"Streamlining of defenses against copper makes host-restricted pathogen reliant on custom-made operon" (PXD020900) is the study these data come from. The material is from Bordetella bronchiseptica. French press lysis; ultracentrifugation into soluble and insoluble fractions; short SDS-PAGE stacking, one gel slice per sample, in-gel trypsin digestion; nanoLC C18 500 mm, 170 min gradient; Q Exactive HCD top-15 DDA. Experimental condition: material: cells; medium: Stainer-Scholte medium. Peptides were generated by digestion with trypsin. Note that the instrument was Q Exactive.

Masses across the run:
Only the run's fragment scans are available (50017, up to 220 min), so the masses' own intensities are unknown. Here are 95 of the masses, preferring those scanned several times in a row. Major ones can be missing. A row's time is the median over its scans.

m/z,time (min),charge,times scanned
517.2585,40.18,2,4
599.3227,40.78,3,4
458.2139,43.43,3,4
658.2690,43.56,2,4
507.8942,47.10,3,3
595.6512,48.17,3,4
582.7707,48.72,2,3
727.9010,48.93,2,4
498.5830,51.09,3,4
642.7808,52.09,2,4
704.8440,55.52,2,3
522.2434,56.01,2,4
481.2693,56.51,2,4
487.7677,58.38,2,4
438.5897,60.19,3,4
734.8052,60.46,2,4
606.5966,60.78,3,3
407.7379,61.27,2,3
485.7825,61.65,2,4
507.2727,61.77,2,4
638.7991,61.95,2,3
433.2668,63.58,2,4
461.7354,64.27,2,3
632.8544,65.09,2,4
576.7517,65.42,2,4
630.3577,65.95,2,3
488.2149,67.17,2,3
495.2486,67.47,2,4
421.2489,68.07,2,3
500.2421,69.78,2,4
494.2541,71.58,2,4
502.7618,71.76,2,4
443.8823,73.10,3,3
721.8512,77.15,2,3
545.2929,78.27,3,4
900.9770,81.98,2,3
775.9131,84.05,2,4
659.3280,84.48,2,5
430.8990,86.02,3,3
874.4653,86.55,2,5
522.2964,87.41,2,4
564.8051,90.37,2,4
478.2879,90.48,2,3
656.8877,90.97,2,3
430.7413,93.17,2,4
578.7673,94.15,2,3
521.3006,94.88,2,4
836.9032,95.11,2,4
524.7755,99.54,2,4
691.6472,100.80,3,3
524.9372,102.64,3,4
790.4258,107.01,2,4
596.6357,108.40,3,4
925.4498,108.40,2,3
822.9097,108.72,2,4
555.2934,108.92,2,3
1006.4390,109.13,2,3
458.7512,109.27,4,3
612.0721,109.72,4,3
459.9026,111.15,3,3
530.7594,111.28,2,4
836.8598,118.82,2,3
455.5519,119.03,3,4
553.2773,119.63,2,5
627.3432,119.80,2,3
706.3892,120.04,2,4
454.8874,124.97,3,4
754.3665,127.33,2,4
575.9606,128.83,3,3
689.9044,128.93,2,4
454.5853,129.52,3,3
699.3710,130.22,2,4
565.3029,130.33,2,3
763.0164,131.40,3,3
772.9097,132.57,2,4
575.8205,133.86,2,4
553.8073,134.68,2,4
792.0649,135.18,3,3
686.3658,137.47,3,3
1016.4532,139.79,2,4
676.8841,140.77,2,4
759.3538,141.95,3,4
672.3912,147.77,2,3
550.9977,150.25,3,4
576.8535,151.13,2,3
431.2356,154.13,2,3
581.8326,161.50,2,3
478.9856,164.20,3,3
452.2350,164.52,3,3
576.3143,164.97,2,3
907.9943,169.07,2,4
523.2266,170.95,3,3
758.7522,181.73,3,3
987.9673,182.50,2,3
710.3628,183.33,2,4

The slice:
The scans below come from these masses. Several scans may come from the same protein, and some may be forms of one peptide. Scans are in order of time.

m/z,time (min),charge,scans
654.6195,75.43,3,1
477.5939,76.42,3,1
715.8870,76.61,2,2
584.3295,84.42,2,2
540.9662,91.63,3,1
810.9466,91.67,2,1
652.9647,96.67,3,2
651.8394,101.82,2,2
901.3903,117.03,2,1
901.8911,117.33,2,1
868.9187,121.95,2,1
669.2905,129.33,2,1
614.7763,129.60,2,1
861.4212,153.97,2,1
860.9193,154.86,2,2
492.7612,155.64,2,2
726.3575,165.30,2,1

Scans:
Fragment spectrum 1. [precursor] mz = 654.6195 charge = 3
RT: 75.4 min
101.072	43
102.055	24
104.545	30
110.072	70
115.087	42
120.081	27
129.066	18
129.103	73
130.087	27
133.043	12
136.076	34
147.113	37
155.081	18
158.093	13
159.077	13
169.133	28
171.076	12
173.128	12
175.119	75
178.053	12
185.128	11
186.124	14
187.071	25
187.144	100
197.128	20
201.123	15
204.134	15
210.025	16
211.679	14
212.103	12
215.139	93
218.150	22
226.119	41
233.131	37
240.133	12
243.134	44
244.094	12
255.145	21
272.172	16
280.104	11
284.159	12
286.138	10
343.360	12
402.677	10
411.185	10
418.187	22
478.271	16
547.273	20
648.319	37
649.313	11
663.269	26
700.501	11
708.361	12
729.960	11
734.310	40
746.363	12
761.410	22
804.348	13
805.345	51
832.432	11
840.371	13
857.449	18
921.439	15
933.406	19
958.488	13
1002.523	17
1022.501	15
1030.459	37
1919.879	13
Peptide candidates:
* M(+15.99)LDYHQQPQAAC(+57.02)C(+57.02)APR (confidence 99%)
Source protein: Glutathione hydrolase proenzyme (ggt_3, A0ABR4RF43)
Annotation:
y1: 175.119
y2: 272.172
y5: 663.269
y6: 734.310
y7: 805.345
y8: 933.406
y9: 1030.459
b6: 804.348
b6++: 402.677
y1-NH3: 158.093
y2-NH3: 255.145
b2-CH4SO: 197.128
a2: 233.131
imm. Q: 101.072
imm. H: 110.072
imm. C(cam): 133.043
imm. Y: 136.076

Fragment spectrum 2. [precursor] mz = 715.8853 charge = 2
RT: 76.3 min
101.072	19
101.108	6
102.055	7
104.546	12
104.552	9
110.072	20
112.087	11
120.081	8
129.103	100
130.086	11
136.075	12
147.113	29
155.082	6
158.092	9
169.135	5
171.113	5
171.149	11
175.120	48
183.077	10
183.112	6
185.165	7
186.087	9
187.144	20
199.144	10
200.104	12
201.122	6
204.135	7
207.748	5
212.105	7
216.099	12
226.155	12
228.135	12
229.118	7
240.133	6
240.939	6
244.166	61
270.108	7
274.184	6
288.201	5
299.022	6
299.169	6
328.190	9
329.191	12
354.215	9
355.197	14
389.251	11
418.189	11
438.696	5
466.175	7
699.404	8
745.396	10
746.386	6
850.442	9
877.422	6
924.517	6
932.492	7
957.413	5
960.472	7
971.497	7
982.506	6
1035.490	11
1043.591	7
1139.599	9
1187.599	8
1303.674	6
Peptide candidates:
* KYGTGPDGLAVQPK (confidence 90%)
Source protein: Glutathione hydrolase proenzyme (ggt_3, A0ABR4RF43)
Annotation:
y1: 147.113
y2: 244.166
y9: 924.517
y12: 1139.599
b10: 960.472
b12: 1187.599
y1-H2O: 129.103
y1-NH3: 130.086
y2-H2O: 226.155
y3-H2O: 354.215
y3-NH3: 355.197
a1: 101.108
int(GTG): 216.099
int(GPD): 270.108
int(AVQ): 299.169
imm. Q: 101.072
imm. Y: 136.075

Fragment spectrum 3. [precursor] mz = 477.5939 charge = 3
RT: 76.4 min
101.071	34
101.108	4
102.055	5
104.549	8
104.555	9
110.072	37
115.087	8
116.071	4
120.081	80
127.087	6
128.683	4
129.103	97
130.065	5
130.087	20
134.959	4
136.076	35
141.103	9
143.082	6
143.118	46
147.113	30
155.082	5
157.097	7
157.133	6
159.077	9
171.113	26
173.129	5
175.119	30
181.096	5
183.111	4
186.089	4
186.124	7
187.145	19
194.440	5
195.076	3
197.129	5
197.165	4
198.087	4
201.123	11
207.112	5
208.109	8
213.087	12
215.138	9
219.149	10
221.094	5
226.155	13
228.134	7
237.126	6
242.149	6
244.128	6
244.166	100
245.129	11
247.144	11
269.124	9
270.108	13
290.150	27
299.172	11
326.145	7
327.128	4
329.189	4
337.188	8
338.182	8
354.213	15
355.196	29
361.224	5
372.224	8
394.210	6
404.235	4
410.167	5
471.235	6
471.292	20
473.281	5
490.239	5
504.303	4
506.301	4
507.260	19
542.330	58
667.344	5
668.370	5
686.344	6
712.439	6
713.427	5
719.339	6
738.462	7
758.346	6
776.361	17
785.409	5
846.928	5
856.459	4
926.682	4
Peptide candidates:
* KYGTGPDGLAVQPK (confidence 99%)
Source protein: Glutathione hydrolase proenzyme (ggt_3, A0ABR4RF43)
Annotation:
y1: 147.113
y2: 244.166
y3: 372.224
y4: 471.292
y5: 542.330
y7: 712.439
b5: 507.260
b7: 719.339
b8: 776.361
y1-H2O: 129.103
y1-NH3: 130.087
y2-H2O: 226.155
y3-H2O: 354.213
y3-NH3: 355.196
b5-H2O++: 245.129
b8-H2O: 758.346
a1: 101.108
int(GLA): 242.149
int(GPD): 270.108
int(AVQ): 299.172
int(GPDG): 327.128
imm. Q: 101.071
imm. Y: 136.076

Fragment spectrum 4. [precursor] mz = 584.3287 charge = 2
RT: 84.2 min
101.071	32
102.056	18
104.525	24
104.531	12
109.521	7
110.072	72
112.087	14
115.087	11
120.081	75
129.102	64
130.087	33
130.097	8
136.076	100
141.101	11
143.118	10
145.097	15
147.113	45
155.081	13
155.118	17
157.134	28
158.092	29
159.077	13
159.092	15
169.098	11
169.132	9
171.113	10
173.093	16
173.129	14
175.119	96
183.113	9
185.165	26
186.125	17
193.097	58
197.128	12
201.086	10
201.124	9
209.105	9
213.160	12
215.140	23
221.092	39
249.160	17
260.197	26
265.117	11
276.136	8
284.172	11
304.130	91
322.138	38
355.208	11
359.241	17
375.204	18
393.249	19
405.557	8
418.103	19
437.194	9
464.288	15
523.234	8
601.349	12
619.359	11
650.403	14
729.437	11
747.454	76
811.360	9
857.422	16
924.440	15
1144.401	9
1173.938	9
Peptide candidates:
* GYTVPPVVAHK (confidence 99%)
Source protein: Glutathione hydrolase proenzyme (ggt_3, A0ABR4RF43)
Annotation:
y1: 147.113
y2: 284.172
y3: 355.208
y6: 650.403
y7: 747.454
b2: 221.092
b3: 322.138
y1-H2O: 129.102
y1-NH3: 130.087
b3-H2O: 304.130
a2: 193.097
int(VPPV): 393.249
int(PPVVA): 464.288
int(PPVVAH): 601.349
imm. H: 110.072
imm. Y: 136.076

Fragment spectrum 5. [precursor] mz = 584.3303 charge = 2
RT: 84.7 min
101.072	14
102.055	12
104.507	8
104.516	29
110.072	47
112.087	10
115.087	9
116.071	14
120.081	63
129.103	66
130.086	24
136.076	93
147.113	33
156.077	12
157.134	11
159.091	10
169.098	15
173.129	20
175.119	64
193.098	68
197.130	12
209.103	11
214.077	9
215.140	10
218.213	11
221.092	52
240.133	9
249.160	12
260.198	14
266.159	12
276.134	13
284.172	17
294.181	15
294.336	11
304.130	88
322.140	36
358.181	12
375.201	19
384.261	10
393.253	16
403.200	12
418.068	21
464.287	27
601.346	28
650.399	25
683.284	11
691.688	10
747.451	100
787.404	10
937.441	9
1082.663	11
The same precursor as scan 4. The peaks in common include scan 4's b2, b3, y1, y2, y6 and y7.
Peptide candidates:
* GYTVPPVVAHK (confidence 99%)
Source protein: Glutathione hydrolase proenzyme (ggt_3, A0ABR4RF43)
Annotation:
y1: 147.113
y2: 284.172
y6: 650.399
y7: 747.451
b2: 221.092
b3: 322.140
y1-H2O: 129.103
y1-NH3: 130.086
y2-H2O: 266.159
b3-H2O: 304.130
b4-H2O: 403.200
a2: 193.098
int(VP): 197.130
int(AH): 209.103
int(VPP): 294.181
int(VPPV): 393.253
int(PPVVA): 464.287
int(PPVVAH): 601.346
imm. H: 110.072
imm. Y: 136.076

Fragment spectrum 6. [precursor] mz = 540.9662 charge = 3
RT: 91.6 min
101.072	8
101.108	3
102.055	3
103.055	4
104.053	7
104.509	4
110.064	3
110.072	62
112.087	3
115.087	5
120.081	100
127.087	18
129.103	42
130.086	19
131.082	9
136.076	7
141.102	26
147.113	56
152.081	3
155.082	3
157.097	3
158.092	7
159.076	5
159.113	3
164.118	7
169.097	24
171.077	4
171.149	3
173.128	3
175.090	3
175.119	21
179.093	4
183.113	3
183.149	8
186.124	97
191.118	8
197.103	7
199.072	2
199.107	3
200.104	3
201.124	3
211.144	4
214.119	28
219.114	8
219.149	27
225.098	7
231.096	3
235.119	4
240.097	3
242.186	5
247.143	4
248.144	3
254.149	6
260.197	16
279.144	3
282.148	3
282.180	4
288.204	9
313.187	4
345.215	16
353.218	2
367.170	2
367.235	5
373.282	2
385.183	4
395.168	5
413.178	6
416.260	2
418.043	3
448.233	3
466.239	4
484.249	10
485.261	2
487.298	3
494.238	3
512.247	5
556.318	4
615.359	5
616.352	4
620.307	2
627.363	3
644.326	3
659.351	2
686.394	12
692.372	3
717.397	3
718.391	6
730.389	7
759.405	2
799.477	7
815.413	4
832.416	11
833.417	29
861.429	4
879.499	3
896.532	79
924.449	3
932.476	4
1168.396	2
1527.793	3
Peptide candidates:
* NVVSTSHPLAAQAGLR (confidence 98%)
Source protein: Glutathione hydrolase proenzyme (ggt_3, A0ABR4RF43)
Annotation:
y1: 175.119
y2: 288.204
y4: 416.260
y6: 615.359
y7: 686.394
y8: 799.477
y9: 896.532
b2: 214.119
b3: 313.187
y1-NH3: 158.092
y9-NH3: 879.499
a2: 186.124
int(PLA): 282.180
int(PLAA): 353.218
int(STSH): 413.178
imm. Q: 101.072
imm. H: 110.072
imm. R-NH3: 112.087

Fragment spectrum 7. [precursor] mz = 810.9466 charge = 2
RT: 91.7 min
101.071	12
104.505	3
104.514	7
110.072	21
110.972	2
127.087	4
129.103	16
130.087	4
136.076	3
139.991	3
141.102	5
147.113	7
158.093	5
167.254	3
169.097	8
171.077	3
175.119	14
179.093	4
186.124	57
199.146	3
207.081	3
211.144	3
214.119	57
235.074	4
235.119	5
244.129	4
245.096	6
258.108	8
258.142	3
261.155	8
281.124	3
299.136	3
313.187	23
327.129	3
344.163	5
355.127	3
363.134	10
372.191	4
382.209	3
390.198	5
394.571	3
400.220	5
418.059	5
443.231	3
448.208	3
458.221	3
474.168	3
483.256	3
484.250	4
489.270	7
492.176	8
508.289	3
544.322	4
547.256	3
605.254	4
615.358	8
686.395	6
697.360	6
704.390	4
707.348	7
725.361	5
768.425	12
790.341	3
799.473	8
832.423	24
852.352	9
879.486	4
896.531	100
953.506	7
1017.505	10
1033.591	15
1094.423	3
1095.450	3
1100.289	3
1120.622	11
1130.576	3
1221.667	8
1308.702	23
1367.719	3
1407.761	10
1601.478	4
Same neutral mass as scan 6, in a different charge state and at about the same time. The peaks in common include scan 6's b2, b3, y1, y6, y7, y8 and y9.
Peptide candidates:
* NVVSTSHPLAAQAGLR (confidence 99%)
Source protein: Glutathione hydrolase proenzyme (ggt_3, A0ABR4RF43)
Annotation:
y1: 175.119
y5: 544.322
y6: 615.358
y7: 686.395
y8: 799.473
y9: 896.531
y10: 1033.591
y11: 1120.622
y12: 1221.667
y13: 1308.702
y14: 1407.761
y14++: 704.390
b2: 214.119
b3: 313.187
b4: 400.220
b7: 725.361
y1-NH3: 158.093
b4-H2O: 382.209
b5-H2O: 483.256
b7-H2O: 707.348
a2: 186.124
a7: 697.360
int(VV): 199.146
int(PL): 211.144
int(HP): 235.119
imm. Q: 101.071
imm. H: 110.072
Probable second peptide in the scan: M(+15.99)SQELGQPM(+15.99)VVENK (2+), giving y1 147.113, b2 235.074, y2 261.155, b3 363.134, y3 390.198, y4 489.270, b4 492.176, b7 790.341, y7 832.423, y9 1017.505

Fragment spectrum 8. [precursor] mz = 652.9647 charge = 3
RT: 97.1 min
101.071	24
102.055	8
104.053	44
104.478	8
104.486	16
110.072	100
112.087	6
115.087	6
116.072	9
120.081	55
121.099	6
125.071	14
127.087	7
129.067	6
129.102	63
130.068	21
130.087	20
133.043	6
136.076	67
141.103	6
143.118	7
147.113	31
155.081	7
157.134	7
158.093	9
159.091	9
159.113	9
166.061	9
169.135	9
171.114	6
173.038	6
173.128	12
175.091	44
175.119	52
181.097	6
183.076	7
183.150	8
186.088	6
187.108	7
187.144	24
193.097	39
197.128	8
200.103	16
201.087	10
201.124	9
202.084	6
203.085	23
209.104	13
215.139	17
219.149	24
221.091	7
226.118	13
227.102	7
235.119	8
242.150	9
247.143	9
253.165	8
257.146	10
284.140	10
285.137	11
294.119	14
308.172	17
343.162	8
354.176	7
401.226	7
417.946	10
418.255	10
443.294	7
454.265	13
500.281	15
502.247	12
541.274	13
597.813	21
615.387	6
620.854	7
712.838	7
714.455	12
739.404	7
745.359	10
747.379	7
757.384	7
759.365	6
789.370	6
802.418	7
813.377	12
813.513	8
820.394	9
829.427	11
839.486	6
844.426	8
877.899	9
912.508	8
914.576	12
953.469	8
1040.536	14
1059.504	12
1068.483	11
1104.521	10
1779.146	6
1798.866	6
Peptide candidates:
* MAESDNDLGYVAASDSRR (confidence 90%)
Source protein: Glutathione hydrolase proenzyme (ggt_3, A0ABR4RF43)
Annotation:
y1: 175.119
y3: 418.255
y10++: 541.274
y11++: 597.813
y15++: 813.377
y16++: 877.899
b2: 203.085
y1-NH3: 158.093
y3-NH3: 401.226
y7-NH3: 745.359
y8-NH3: 844.426
a2: 175.091
int(VAA): 242.150
int(NDL): 343.162
imm. E: 102.055
imm. M: 104.053
imm. R-NH3: 112.087
imm. Y: 136.076

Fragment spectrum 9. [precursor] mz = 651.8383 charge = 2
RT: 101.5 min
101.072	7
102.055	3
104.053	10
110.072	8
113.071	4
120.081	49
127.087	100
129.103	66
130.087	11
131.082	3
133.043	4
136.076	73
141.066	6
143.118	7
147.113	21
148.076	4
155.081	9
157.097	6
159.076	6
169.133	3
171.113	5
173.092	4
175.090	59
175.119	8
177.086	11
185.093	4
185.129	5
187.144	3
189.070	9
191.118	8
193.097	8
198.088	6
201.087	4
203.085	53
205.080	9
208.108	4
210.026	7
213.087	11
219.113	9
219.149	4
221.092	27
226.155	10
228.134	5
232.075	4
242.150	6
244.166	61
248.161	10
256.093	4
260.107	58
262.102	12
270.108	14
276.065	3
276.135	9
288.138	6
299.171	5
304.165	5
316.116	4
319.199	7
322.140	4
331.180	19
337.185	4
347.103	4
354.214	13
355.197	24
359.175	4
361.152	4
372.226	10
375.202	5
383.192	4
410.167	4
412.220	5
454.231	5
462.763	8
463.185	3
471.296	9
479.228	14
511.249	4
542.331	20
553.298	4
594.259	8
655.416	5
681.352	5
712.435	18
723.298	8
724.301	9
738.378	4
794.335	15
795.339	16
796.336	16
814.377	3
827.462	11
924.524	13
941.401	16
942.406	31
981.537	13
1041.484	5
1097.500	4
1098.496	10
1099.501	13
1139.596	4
Compared with scan 2, the neutral mass is about 128.09 Da lighter. Shared peaks include that scan's y1, y2 and y9.
Peptide candidates:
* YGTGPDGLAVQPK (confidence 99%)
Source protein: Glutathione hydrolase proenzyme (ggt_3, A0ABR4RF43)
Annotation:
y1: 147.113
y2: 244.166
y3: 372.226
y4: 471.296
y5: 542.331
y6: 655.416
y7: 712.435
y8: 827.462
y9: 924.524
y9++: 462.763
y10: 981.537
b2: 221.092
b3: 322.140
y1-H2O: 129.103
y1-NH3: 130.087
y2-H2O: 226.155
y3-H2O: 354.214
y3-NH3: 355.197
b4-H2O: 361.152
b9-H2O: 814.377
a2: 193.097
int(GLA): 242.150
int(GPD): 270.108
int(AVQ): 299.171
int(PDGL): 383.192
int(PDGLA): 454.231
int(PDGLAV): 553.298
imm. Q: 101.072
imm. Y: 136.076
Probable second peptide in the scan: AMGVFAEDC(+57.02)ATK (2+), giving b2 203.085, y2 248.161, b3 260.107, y3 319.199, b4 359.175, y4 479.228, y5 594.259, y6 723.298, y7 794.335, y8 941.401, y10 1097.500

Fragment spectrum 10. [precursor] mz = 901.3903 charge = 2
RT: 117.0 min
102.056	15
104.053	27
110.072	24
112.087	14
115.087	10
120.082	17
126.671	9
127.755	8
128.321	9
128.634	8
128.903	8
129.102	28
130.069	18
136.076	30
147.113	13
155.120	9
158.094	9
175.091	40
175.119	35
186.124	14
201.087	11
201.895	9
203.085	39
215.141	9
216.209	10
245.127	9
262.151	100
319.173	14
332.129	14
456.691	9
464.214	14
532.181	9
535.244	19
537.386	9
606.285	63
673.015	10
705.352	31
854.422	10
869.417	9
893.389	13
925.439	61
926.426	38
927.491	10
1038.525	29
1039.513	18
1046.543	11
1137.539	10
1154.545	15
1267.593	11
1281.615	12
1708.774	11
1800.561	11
Peptide candidates:
* MAESDNDLGYVAASDSR selected as M+1 (confidence 99%)
Source protein: Glutathione hydrolase proenzyme (ggt_3, A0ABR4RF43)
Annotation:
y1: 175.119
y2: 262.151
y4: 464.214
y5: 535.244
y6: 606.285
y7: 705.352
y9: 925.439
y10: 1038.525
y12: 1267.593
b2: 203.085
b3: 332.129
y1-NH3: 158.094
y2-NH3: 245.127
a2: 175.091
int(AE): 201.087
imm. E: 102.056
imm. M: 104.053
imm. R-NH3: 112.087
imm. Y: 136.076

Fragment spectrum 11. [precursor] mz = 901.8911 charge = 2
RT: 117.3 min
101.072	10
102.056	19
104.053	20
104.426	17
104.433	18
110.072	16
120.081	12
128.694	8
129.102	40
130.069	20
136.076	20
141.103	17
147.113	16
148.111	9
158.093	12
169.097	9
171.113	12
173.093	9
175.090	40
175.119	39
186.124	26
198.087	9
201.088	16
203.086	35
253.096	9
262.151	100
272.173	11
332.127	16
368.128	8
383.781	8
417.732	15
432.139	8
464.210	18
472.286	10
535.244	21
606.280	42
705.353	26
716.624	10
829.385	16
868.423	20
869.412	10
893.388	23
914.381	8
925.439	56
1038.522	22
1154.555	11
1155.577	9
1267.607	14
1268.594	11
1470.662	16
Peptide candidates:
* MAESDNDLGYVAASDSR selected as M+2 (confidence 98%)
Source protein: Glutathione hydrolase proenzyme (ggt_3, A0ABR4RF43)
Annotation:
y1: 175.119
y2: 262.151
y4: 464.210
y5: 535.244
y6: 606.280
y7: 705.353
y8: 868.423
y9: 925.439
y10: 1038.522
b2: 203.086
b3: 332.127
y1-NH3: 158.093
a2: 175.090
int(LG): 171.113
int(AE-CO): 173.093
int(AE): 201.088
int(SDND): 432.139
imm. E: 102.056
imm. M: 104.053
imm. Y: 136.076

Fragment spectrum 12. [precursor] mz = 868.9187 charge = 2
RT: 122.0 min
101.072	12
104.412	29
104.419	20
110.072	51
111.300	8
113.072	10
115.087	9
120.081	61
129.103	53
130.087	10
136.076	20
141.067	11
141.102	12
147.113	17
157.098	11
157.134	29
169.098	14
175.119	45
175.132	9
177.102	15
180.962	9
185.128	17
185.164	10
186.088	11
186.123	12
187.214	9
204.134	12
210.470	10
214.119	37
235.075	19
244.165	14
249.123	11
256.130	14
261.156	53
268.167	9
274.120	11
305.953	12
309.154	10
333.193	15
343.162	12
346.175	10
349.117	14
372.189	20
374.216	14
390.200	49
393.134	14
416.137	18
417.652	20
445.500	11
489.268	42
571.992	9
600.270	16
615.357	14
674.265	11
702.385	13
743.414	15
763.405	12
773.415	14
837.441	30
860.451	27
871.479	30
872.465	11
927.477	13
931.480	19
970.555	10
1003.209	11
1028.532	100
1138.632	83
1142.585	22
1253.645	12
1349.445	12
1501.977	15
Peptide candidates:
* GVGFSM(+15.99)NPASANVVEGGK (confidence 99%)
Source protein: Glutathione hydrolase proenzyme (ggt_3, A0ABR4RF43)
Annotation:
y1: 147.113
y2: 204.134
y3: 261.156
y4: 390.200
y5: 489.268
y7: 702.385
y8: 773.415
y9: 860.451
y10: 931.480
y11: 1028.532
y12: 1142.585
b2: 157.098
b3: 214.119
y1-NH3: 130.087
y4-H2O: 372.189
a2: 129.103
a3: 186.123
int(PAS): 256.130
int(VEGG): 343.162
int(SM(+15.99)N): 349.117
imm. F: 120.081
Probable second peptide in the scan: ALGGDADPAVQQGLAAQR (2+), giving y1 175.119, b2 185.128, y3 374.216, y6 615.357, y7 743.414, y8 871.479, y11 1138.632

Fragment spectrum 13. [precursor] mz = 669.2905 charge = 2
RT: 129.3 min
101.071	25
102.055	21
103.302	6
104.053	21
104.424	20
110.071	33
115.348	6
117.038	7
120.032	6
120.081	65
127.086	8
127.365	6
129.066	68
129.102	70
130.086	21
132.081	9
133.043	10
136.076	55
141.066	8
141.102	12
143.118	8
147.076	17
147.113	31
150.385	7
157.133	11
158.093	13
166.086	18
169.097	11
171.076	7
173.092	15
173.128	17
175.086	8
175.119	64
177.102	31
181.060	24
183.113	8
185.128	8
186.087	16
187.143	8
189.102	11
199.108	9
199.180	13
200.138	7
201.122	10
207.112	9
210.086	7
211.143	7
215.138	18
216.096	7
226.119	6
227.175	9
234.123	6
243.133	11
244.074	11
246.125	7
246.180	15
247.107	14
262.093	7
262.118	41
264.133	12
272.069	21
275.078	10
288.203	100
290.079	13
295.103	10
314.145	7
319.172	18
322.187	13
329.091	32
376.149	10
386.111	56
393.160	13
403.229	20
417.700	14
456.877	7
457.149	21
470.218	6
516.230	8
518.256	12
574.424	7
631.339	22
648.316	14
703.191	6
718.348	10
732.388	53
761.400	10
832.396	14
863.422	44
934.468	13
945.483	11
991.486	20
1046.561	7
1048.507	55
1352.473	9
Peptide candidates:
* EC(+57.02)GGAMTLDDLR (confidence 90%)
Source protein: Glutathione hydrolase proenzyme (ggt_3, A0ABR4RF43)
Annotation:
y1: 175.119
y2: 288.203
y3: 403.229
y4: 518.256
y5: 631.339
y6: 732.388
y7: 863.422
y8: 934.468
y9: 991.486
y10: 1048.507
b2: 290.079
y1-NH3: 158.093
b2-H2O: 272.069
b3-H2O: 329.091
b4-H2O: 386.111
b5-H2O: 457.149
a1: 102.055
int(GGA): 186.087
int(C(+57.02)GG): 275.078
imm. M: 104.053
imm. C(cam): 133.043

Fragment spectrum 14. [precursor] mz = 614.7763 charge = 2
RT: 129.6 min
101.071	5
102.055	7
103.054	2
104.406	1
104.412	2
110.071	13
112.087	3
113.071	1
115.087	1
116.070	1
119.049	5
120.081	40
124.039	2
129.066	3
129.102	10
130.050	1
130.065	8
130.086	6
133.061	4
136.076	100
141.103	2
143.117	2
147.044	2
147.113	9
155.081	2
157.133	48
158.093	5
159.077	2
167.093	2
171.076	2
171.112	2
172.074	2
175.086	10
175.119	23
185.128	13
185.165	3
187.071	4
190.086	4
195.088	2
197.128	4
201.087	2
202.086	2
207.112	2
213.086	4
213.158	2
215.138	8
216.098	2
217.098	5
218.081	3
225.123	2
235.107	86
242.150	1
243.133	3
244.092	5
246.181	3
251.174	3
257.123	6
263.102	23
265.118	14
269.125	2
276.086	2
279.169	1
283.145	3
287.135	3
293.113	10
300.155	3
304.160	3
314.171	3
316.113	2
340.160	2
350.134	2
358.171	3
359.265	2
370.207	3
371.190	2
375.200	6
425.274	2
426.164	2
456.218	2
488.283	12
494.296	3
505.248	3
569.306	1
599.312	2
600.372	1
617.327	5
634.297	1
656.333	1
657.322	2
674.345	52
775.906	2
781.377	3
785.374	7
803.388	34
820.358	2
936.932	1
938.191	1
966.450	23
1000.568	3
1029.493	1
Peptide candidates:
* DFYEGELAER (confidence 99%)
Source protein: Glutathione hydrolase proenzyme (ggt_3, A0ABR4RF43)
Annotation:
y1: 175.119
y2: 304.160
y3: 375.200
y4: 488.283
y5: 617.327
y6: 674.345
y7: 803.388
y8: 966.450
b2: 263.102
b3: 426.164
y1-NH3: 158.093
y2-NH3: 287.135
y3-NH3: 358.171
y5-H2O: 599.312
y6-H2O: 656.333
y6-NH3: 657.322
y7-H2O: 785.374
a2: 235.107
int(LA-CO): 157.133
int(EG-CO): 159.077
int(LA): 185.128
int(EG): 187.071
int(AE): 201.087
int(EL-CO): 215.138
int(EL-H2O): 225.123
int(EL): 243.133
int(YE-CO): 265.118
int(YE): 293.113
int(GEL): 300.155
int(ELA): 314.171
int(EGE): 316.113
int(YEG): 350.134
int(GELA): 371.190
imm. E: 102.055
imm. R-NH3: 112.087
imm. F: 120.081
imm. Y: 136.076

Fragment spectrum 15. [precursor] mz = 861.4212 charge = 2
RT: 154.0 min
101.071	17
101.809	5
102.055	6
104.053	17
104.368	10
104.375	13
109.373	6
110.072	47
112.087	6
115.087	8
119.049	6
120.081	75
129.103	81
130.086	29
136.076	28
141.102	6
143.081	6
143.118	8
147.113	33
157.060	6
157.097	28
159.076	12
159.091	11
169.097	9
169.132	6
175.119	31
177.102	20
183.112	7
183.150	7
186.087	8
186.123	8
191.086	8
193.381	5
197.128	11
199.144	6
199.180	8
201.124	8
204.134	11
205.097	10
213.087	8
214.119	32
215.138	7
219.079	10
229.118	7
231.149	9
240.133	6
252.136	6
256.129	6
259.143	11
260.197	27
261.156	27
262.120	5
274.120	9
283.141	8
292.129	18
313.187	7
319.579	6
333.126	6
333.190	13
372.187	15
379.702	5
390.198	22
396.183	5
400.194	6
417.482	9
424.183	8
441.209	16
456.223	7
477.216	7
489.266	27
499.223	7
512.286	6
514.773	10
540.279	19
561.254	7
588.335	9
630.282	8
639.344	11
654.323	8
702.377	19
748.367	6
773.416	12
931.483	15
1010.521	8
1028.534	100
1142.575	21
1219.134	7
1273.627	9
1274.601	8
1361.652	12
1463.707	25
Peptide candidates:
* GVGFSMNPASANVVEGGK selected as M+1 (confidence 99%)
Source protein: Glutathione hydrolase proenzyme (ggt_3, A0ABR4RF43)
Annotation:
y1: 147.113
y2: 204.134
y3: 261.156
y4: 390.198
y5: 489.266
y6: 588.335
y7: 702.377
y8: 773.416
y10: 931.483
y11: 1028.534
y11++: 514.773
y12: 1142.575
y13: 1273.627
b2: 157.097
b3: 214.119
y1-NH3: 130.086
y4-H2O: 372.187
y11-H2O: 1010.521
b6-H2O: 561.254
a2: 129.103
a3: 186.123
int(PA-CO): 141.102
int(AS): 159.076
int(PA): 169.097
int(GF-CO): 177.102
int(AN): 186.087
int(SM-CO): 191.086
int(VV): 199.144
int(VE-CO): 201.124
int(GF): 205.097
int(SM): 219.079
int(VE): 229.118
int(PAS): 256.129
int(GFS-H2O): 274.120
int(NPA): 283.141
int(GFS): 292.129
int(NVV): 313.187
int(PASAN): 441.209
int(PASANV): 540.279
imm. E: 102.055
imm. M: 104.053
imm. F: 120.081

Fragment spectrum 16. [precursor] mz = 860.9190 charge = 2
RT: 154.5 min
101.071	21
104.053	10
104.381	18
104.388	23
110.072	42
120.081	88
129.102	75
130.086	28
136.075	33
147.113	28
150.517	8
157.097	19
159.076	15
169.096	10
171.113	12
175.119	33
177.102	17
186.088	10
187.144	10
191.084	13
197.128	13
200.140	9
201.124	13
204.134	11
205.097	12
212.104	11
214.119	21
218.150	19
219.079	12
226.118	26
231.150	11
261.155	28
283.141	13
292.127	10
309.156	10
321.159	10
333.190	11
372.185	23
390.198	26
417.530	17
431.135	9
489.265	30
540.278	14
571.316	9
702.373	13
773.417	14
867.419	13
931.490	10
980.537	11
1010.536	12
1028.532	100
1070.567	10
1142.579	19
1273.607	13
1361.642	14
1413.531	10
Against scan 12, this peptide measures about 16.00 Da lighter. Recurring here: that scan's y3, y4, y5, y7, y8, y10, y11 and y12.
Peptide candidates:
* GVGFSMNPASANVVEGGK (confidence 99%)
Source protein: Glutathione hydrolase proenzyme (ggt_3, A0ABR4RF43)
Annotation:
y1: 147.113
y2: 204.134
y3: 261.155
y4: 390.198
y5: 489.265
y7: 702.373
y8: 773.417
y10: 931.490
y11: 1028.532
y12: 1142.579
y13: 1273.607
b2: 157.097
b3: 214.119
y1-NH3: 130.086
y4-H2O: 372.185
y11-H2O: 1010.536
a2: 129.102
int(AS): 159.076
int(PA): 169.096
int(GF-CO): 177.102
int(AN): 186.088
int(SM-CO): 191.084
int(GF): 205.097
int(NP): 212.104
int(SM): 219.079
int(NPA): 283.141
int(GFS): 292.127
int(PASANV): 540.278
imm. M: 104.053
imm. F: 120.081

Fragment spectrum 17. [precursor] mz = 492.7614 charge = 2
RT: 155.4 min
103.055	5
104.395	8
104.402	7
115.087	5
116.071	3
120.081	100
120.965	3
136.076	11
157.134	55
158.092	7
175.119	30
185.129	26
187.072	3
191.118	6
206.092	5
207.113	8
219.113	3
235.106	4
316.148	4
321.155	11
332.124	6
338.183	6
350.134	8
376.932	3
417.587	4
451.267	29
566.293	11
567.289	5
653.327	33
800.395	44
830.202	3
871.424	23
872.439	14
Peptide candidates:
* LAFSDLYR (confidence 99%)
Source protein: Glutathione hydrolase proenzyme (ggt_3, A0ABR4RF43)
Annotation:
y1: 175.119
y2: 338.183
y3: 451.267
y4: 566.293
y5: 653.327
y6: 800.395
y7: 871.424
b2: 185.129
y1-NH3: 158.092
y2-NH3: 321.155
a2: 157.134
int(AF-CO): 191.118
int(FS-CO): 207.113
int(AF): 219.113
int(FS): 235.106
int(SDL): 316.148
int(FSD-H2O): 332.124
int(FSD): 350.134
imm. F: 120.081
imm. Y: 136.076

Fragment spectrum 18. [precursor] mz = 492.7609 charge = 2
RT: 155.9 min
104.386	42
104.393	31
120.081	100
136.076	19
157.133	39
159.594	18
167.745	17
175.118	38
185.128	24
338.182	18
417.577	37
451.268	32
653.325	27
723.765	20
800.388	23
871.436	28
Same precursor as scan 17. Shared peaks include that scan's b2, y1, y2, y3, y5, y6 and y7.
Peptide candidates:
* LAFSDLYR (confidence 99%)
Source protein: Glutathione hydrolase proenzyme (ggt_3, A0ABR4RF43)
Annotation:
y1: 175.118
y2: 338.182
y3: 451.268
y5: 653.325
y6: 800.388
y7: 871.436
b2: 185.128
a2: 157.133
imm. F: 120.081
imm. Y: 136.076

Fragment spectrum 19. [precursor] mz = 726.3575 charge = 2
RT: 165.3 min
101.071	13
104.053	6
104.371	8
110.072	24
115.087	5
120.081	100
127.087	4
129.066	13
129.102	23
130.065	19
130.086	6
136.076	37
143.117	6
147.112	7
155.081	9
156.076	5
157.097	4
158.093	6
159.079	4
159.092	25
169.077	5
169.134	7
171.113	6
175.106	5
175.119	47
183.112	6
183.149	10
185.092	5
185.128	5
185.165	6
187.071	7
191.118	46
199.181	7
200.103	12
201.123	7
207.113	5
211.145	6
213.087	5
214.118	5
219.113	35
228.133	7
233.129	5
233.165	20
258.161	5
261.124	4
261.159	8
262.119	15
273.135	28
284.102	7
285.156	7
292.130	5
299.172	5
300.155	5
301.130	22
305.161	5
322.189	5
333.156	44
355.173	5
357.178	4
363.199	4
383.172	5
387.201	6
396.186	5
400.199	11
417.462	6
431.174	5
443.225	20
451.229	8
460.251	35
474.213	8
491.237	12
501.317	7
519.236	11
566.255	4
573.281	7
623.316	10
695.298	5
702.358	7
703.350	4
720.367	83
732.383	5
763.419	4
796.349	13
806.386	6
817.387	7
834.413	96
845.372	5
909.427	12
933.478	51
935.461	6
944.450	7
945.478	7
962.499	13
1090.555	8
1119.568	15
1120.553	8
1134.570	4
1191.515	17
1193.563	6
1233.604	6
Peptide candidates:
* AFNWVNPYPSTR (confidence 99%)
Source protein: Glutathione hydrolase proenzyme (ggt_3, A0ABR4RF43)
Annotation:
y1: 175.119
y3: 363.199
y4: 460.251
y5: 623.316
y6: 720.367
y7: 834.413
y8: 933.478
y9: 1119.568
y10: 1233.604
b2: 219.113
b3: 333.156
b4: 519.236
y1-NH3: 158.093
y4-NH3: 443.225
y6-H2O: 702.358
y7-NH3: 817.387
a2: 191.118
a3: 305.161
a4: 491.237
int(PS-CO): 157.097
int(PS): 185.092
int(VN): 214.118
int(PY-CO): 233.129
int(PY): 261.124
int(FN): 262.119
int(NW-CO): 273.135
int(NW): 301.130
int(NWV): 400.199
imm. F: 120.081
imm. Y: 136.076
imm. W: 159.092

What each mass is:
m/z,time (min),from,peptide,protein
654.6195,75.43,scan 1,M(+15.99)LDYHQQPQAAC(+57.02)C(+57.02)APR,Glutathione hydrolase proenzyme (A0ABR4RF43)
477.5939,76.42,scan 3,KYGTGPDGLAVQPK,Glutathione hydrolase proenzyme (A0ABR4RF43)
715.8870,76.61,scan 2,KYGTGPDGLAVQPK,Glutathione hydrolase proenzyme (A0ABR4RF43)
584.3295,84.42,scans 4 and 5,GYTVPPVVAHK,Glutathione hydrolase proenzyme (A0ABR4RF43)
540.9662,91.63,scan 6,NVVSTSHPLAAQAGLR,Glutathione hydrolase proenzyme (A0ABR4RF43)
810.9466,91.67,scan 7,NVVSTSHPLAAQAGLR,Glutathione hydrolase proenzyme (A0ABR4RF43)
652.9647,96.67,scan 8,MAESDNDLGYVAASDSRR,Glutathione hydrolase proenzyme (A0ABR4RF43)
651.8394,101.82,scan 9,YGTGPDGLAVQPK,Glutathione hydrolase proenzyme (A0ABR4RF43)
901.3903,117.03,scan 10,MAESDNDLGYVAASDSR selected as M+1,Glutathione hydrolase proenzyme (A0ABR4RF43)
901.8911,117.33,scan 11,MAESDNDLGYVAASDSR selected as M+2,Glutathione hydrolase proenzyme (A0ABR4RF43)
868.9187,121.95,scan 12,GVGFSM(+15.99)NPASANVVEGGK,Glutathione hydrolase proenzyme (A0ABR4RF43)
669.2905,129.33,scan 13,EC(+57.02)GGAMTLDDLR,Glutathione hydrolase proenzyme (A0ABR4RF43)
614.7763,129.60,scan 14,DFYEGELAER,Glutathione hydrolase proenzyme (A0ABR4RF43)
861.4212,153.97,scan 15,GVGFSMNPASANVVEGGK selected as M+1,Glutathione hydrolase proenzyme (A0ABR4RF43)
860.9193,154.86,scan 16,GVGFSMNPASANVVEGGK,Glutathione hydrolase proenzyme (A0ABR4RF43)
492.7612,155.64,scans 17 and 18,LAFSDLYR,Glutathione hydrolase proenzyme (A0ABR4RF43)
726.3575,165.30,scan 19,AFNWVNPYPSTR,Glutathione hydrolase proenzyme (A0ABR4RF43)

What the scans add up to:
- Scans 1, 2, 3, 4, 5, 6, 7, 8, 9, 10, 11, 12, 13, 14, 15, 16, 17, 18 and 19: 12 peptides of Glutathione hydrolase proenzyme (ggt_3, A0ABR4RF43). These scans cover residues 3-14, 21-36, 100-113, 154-164, 214-223, 230-241, 304-311, 397-414, 454-469 and 518-535 of its 542 residues.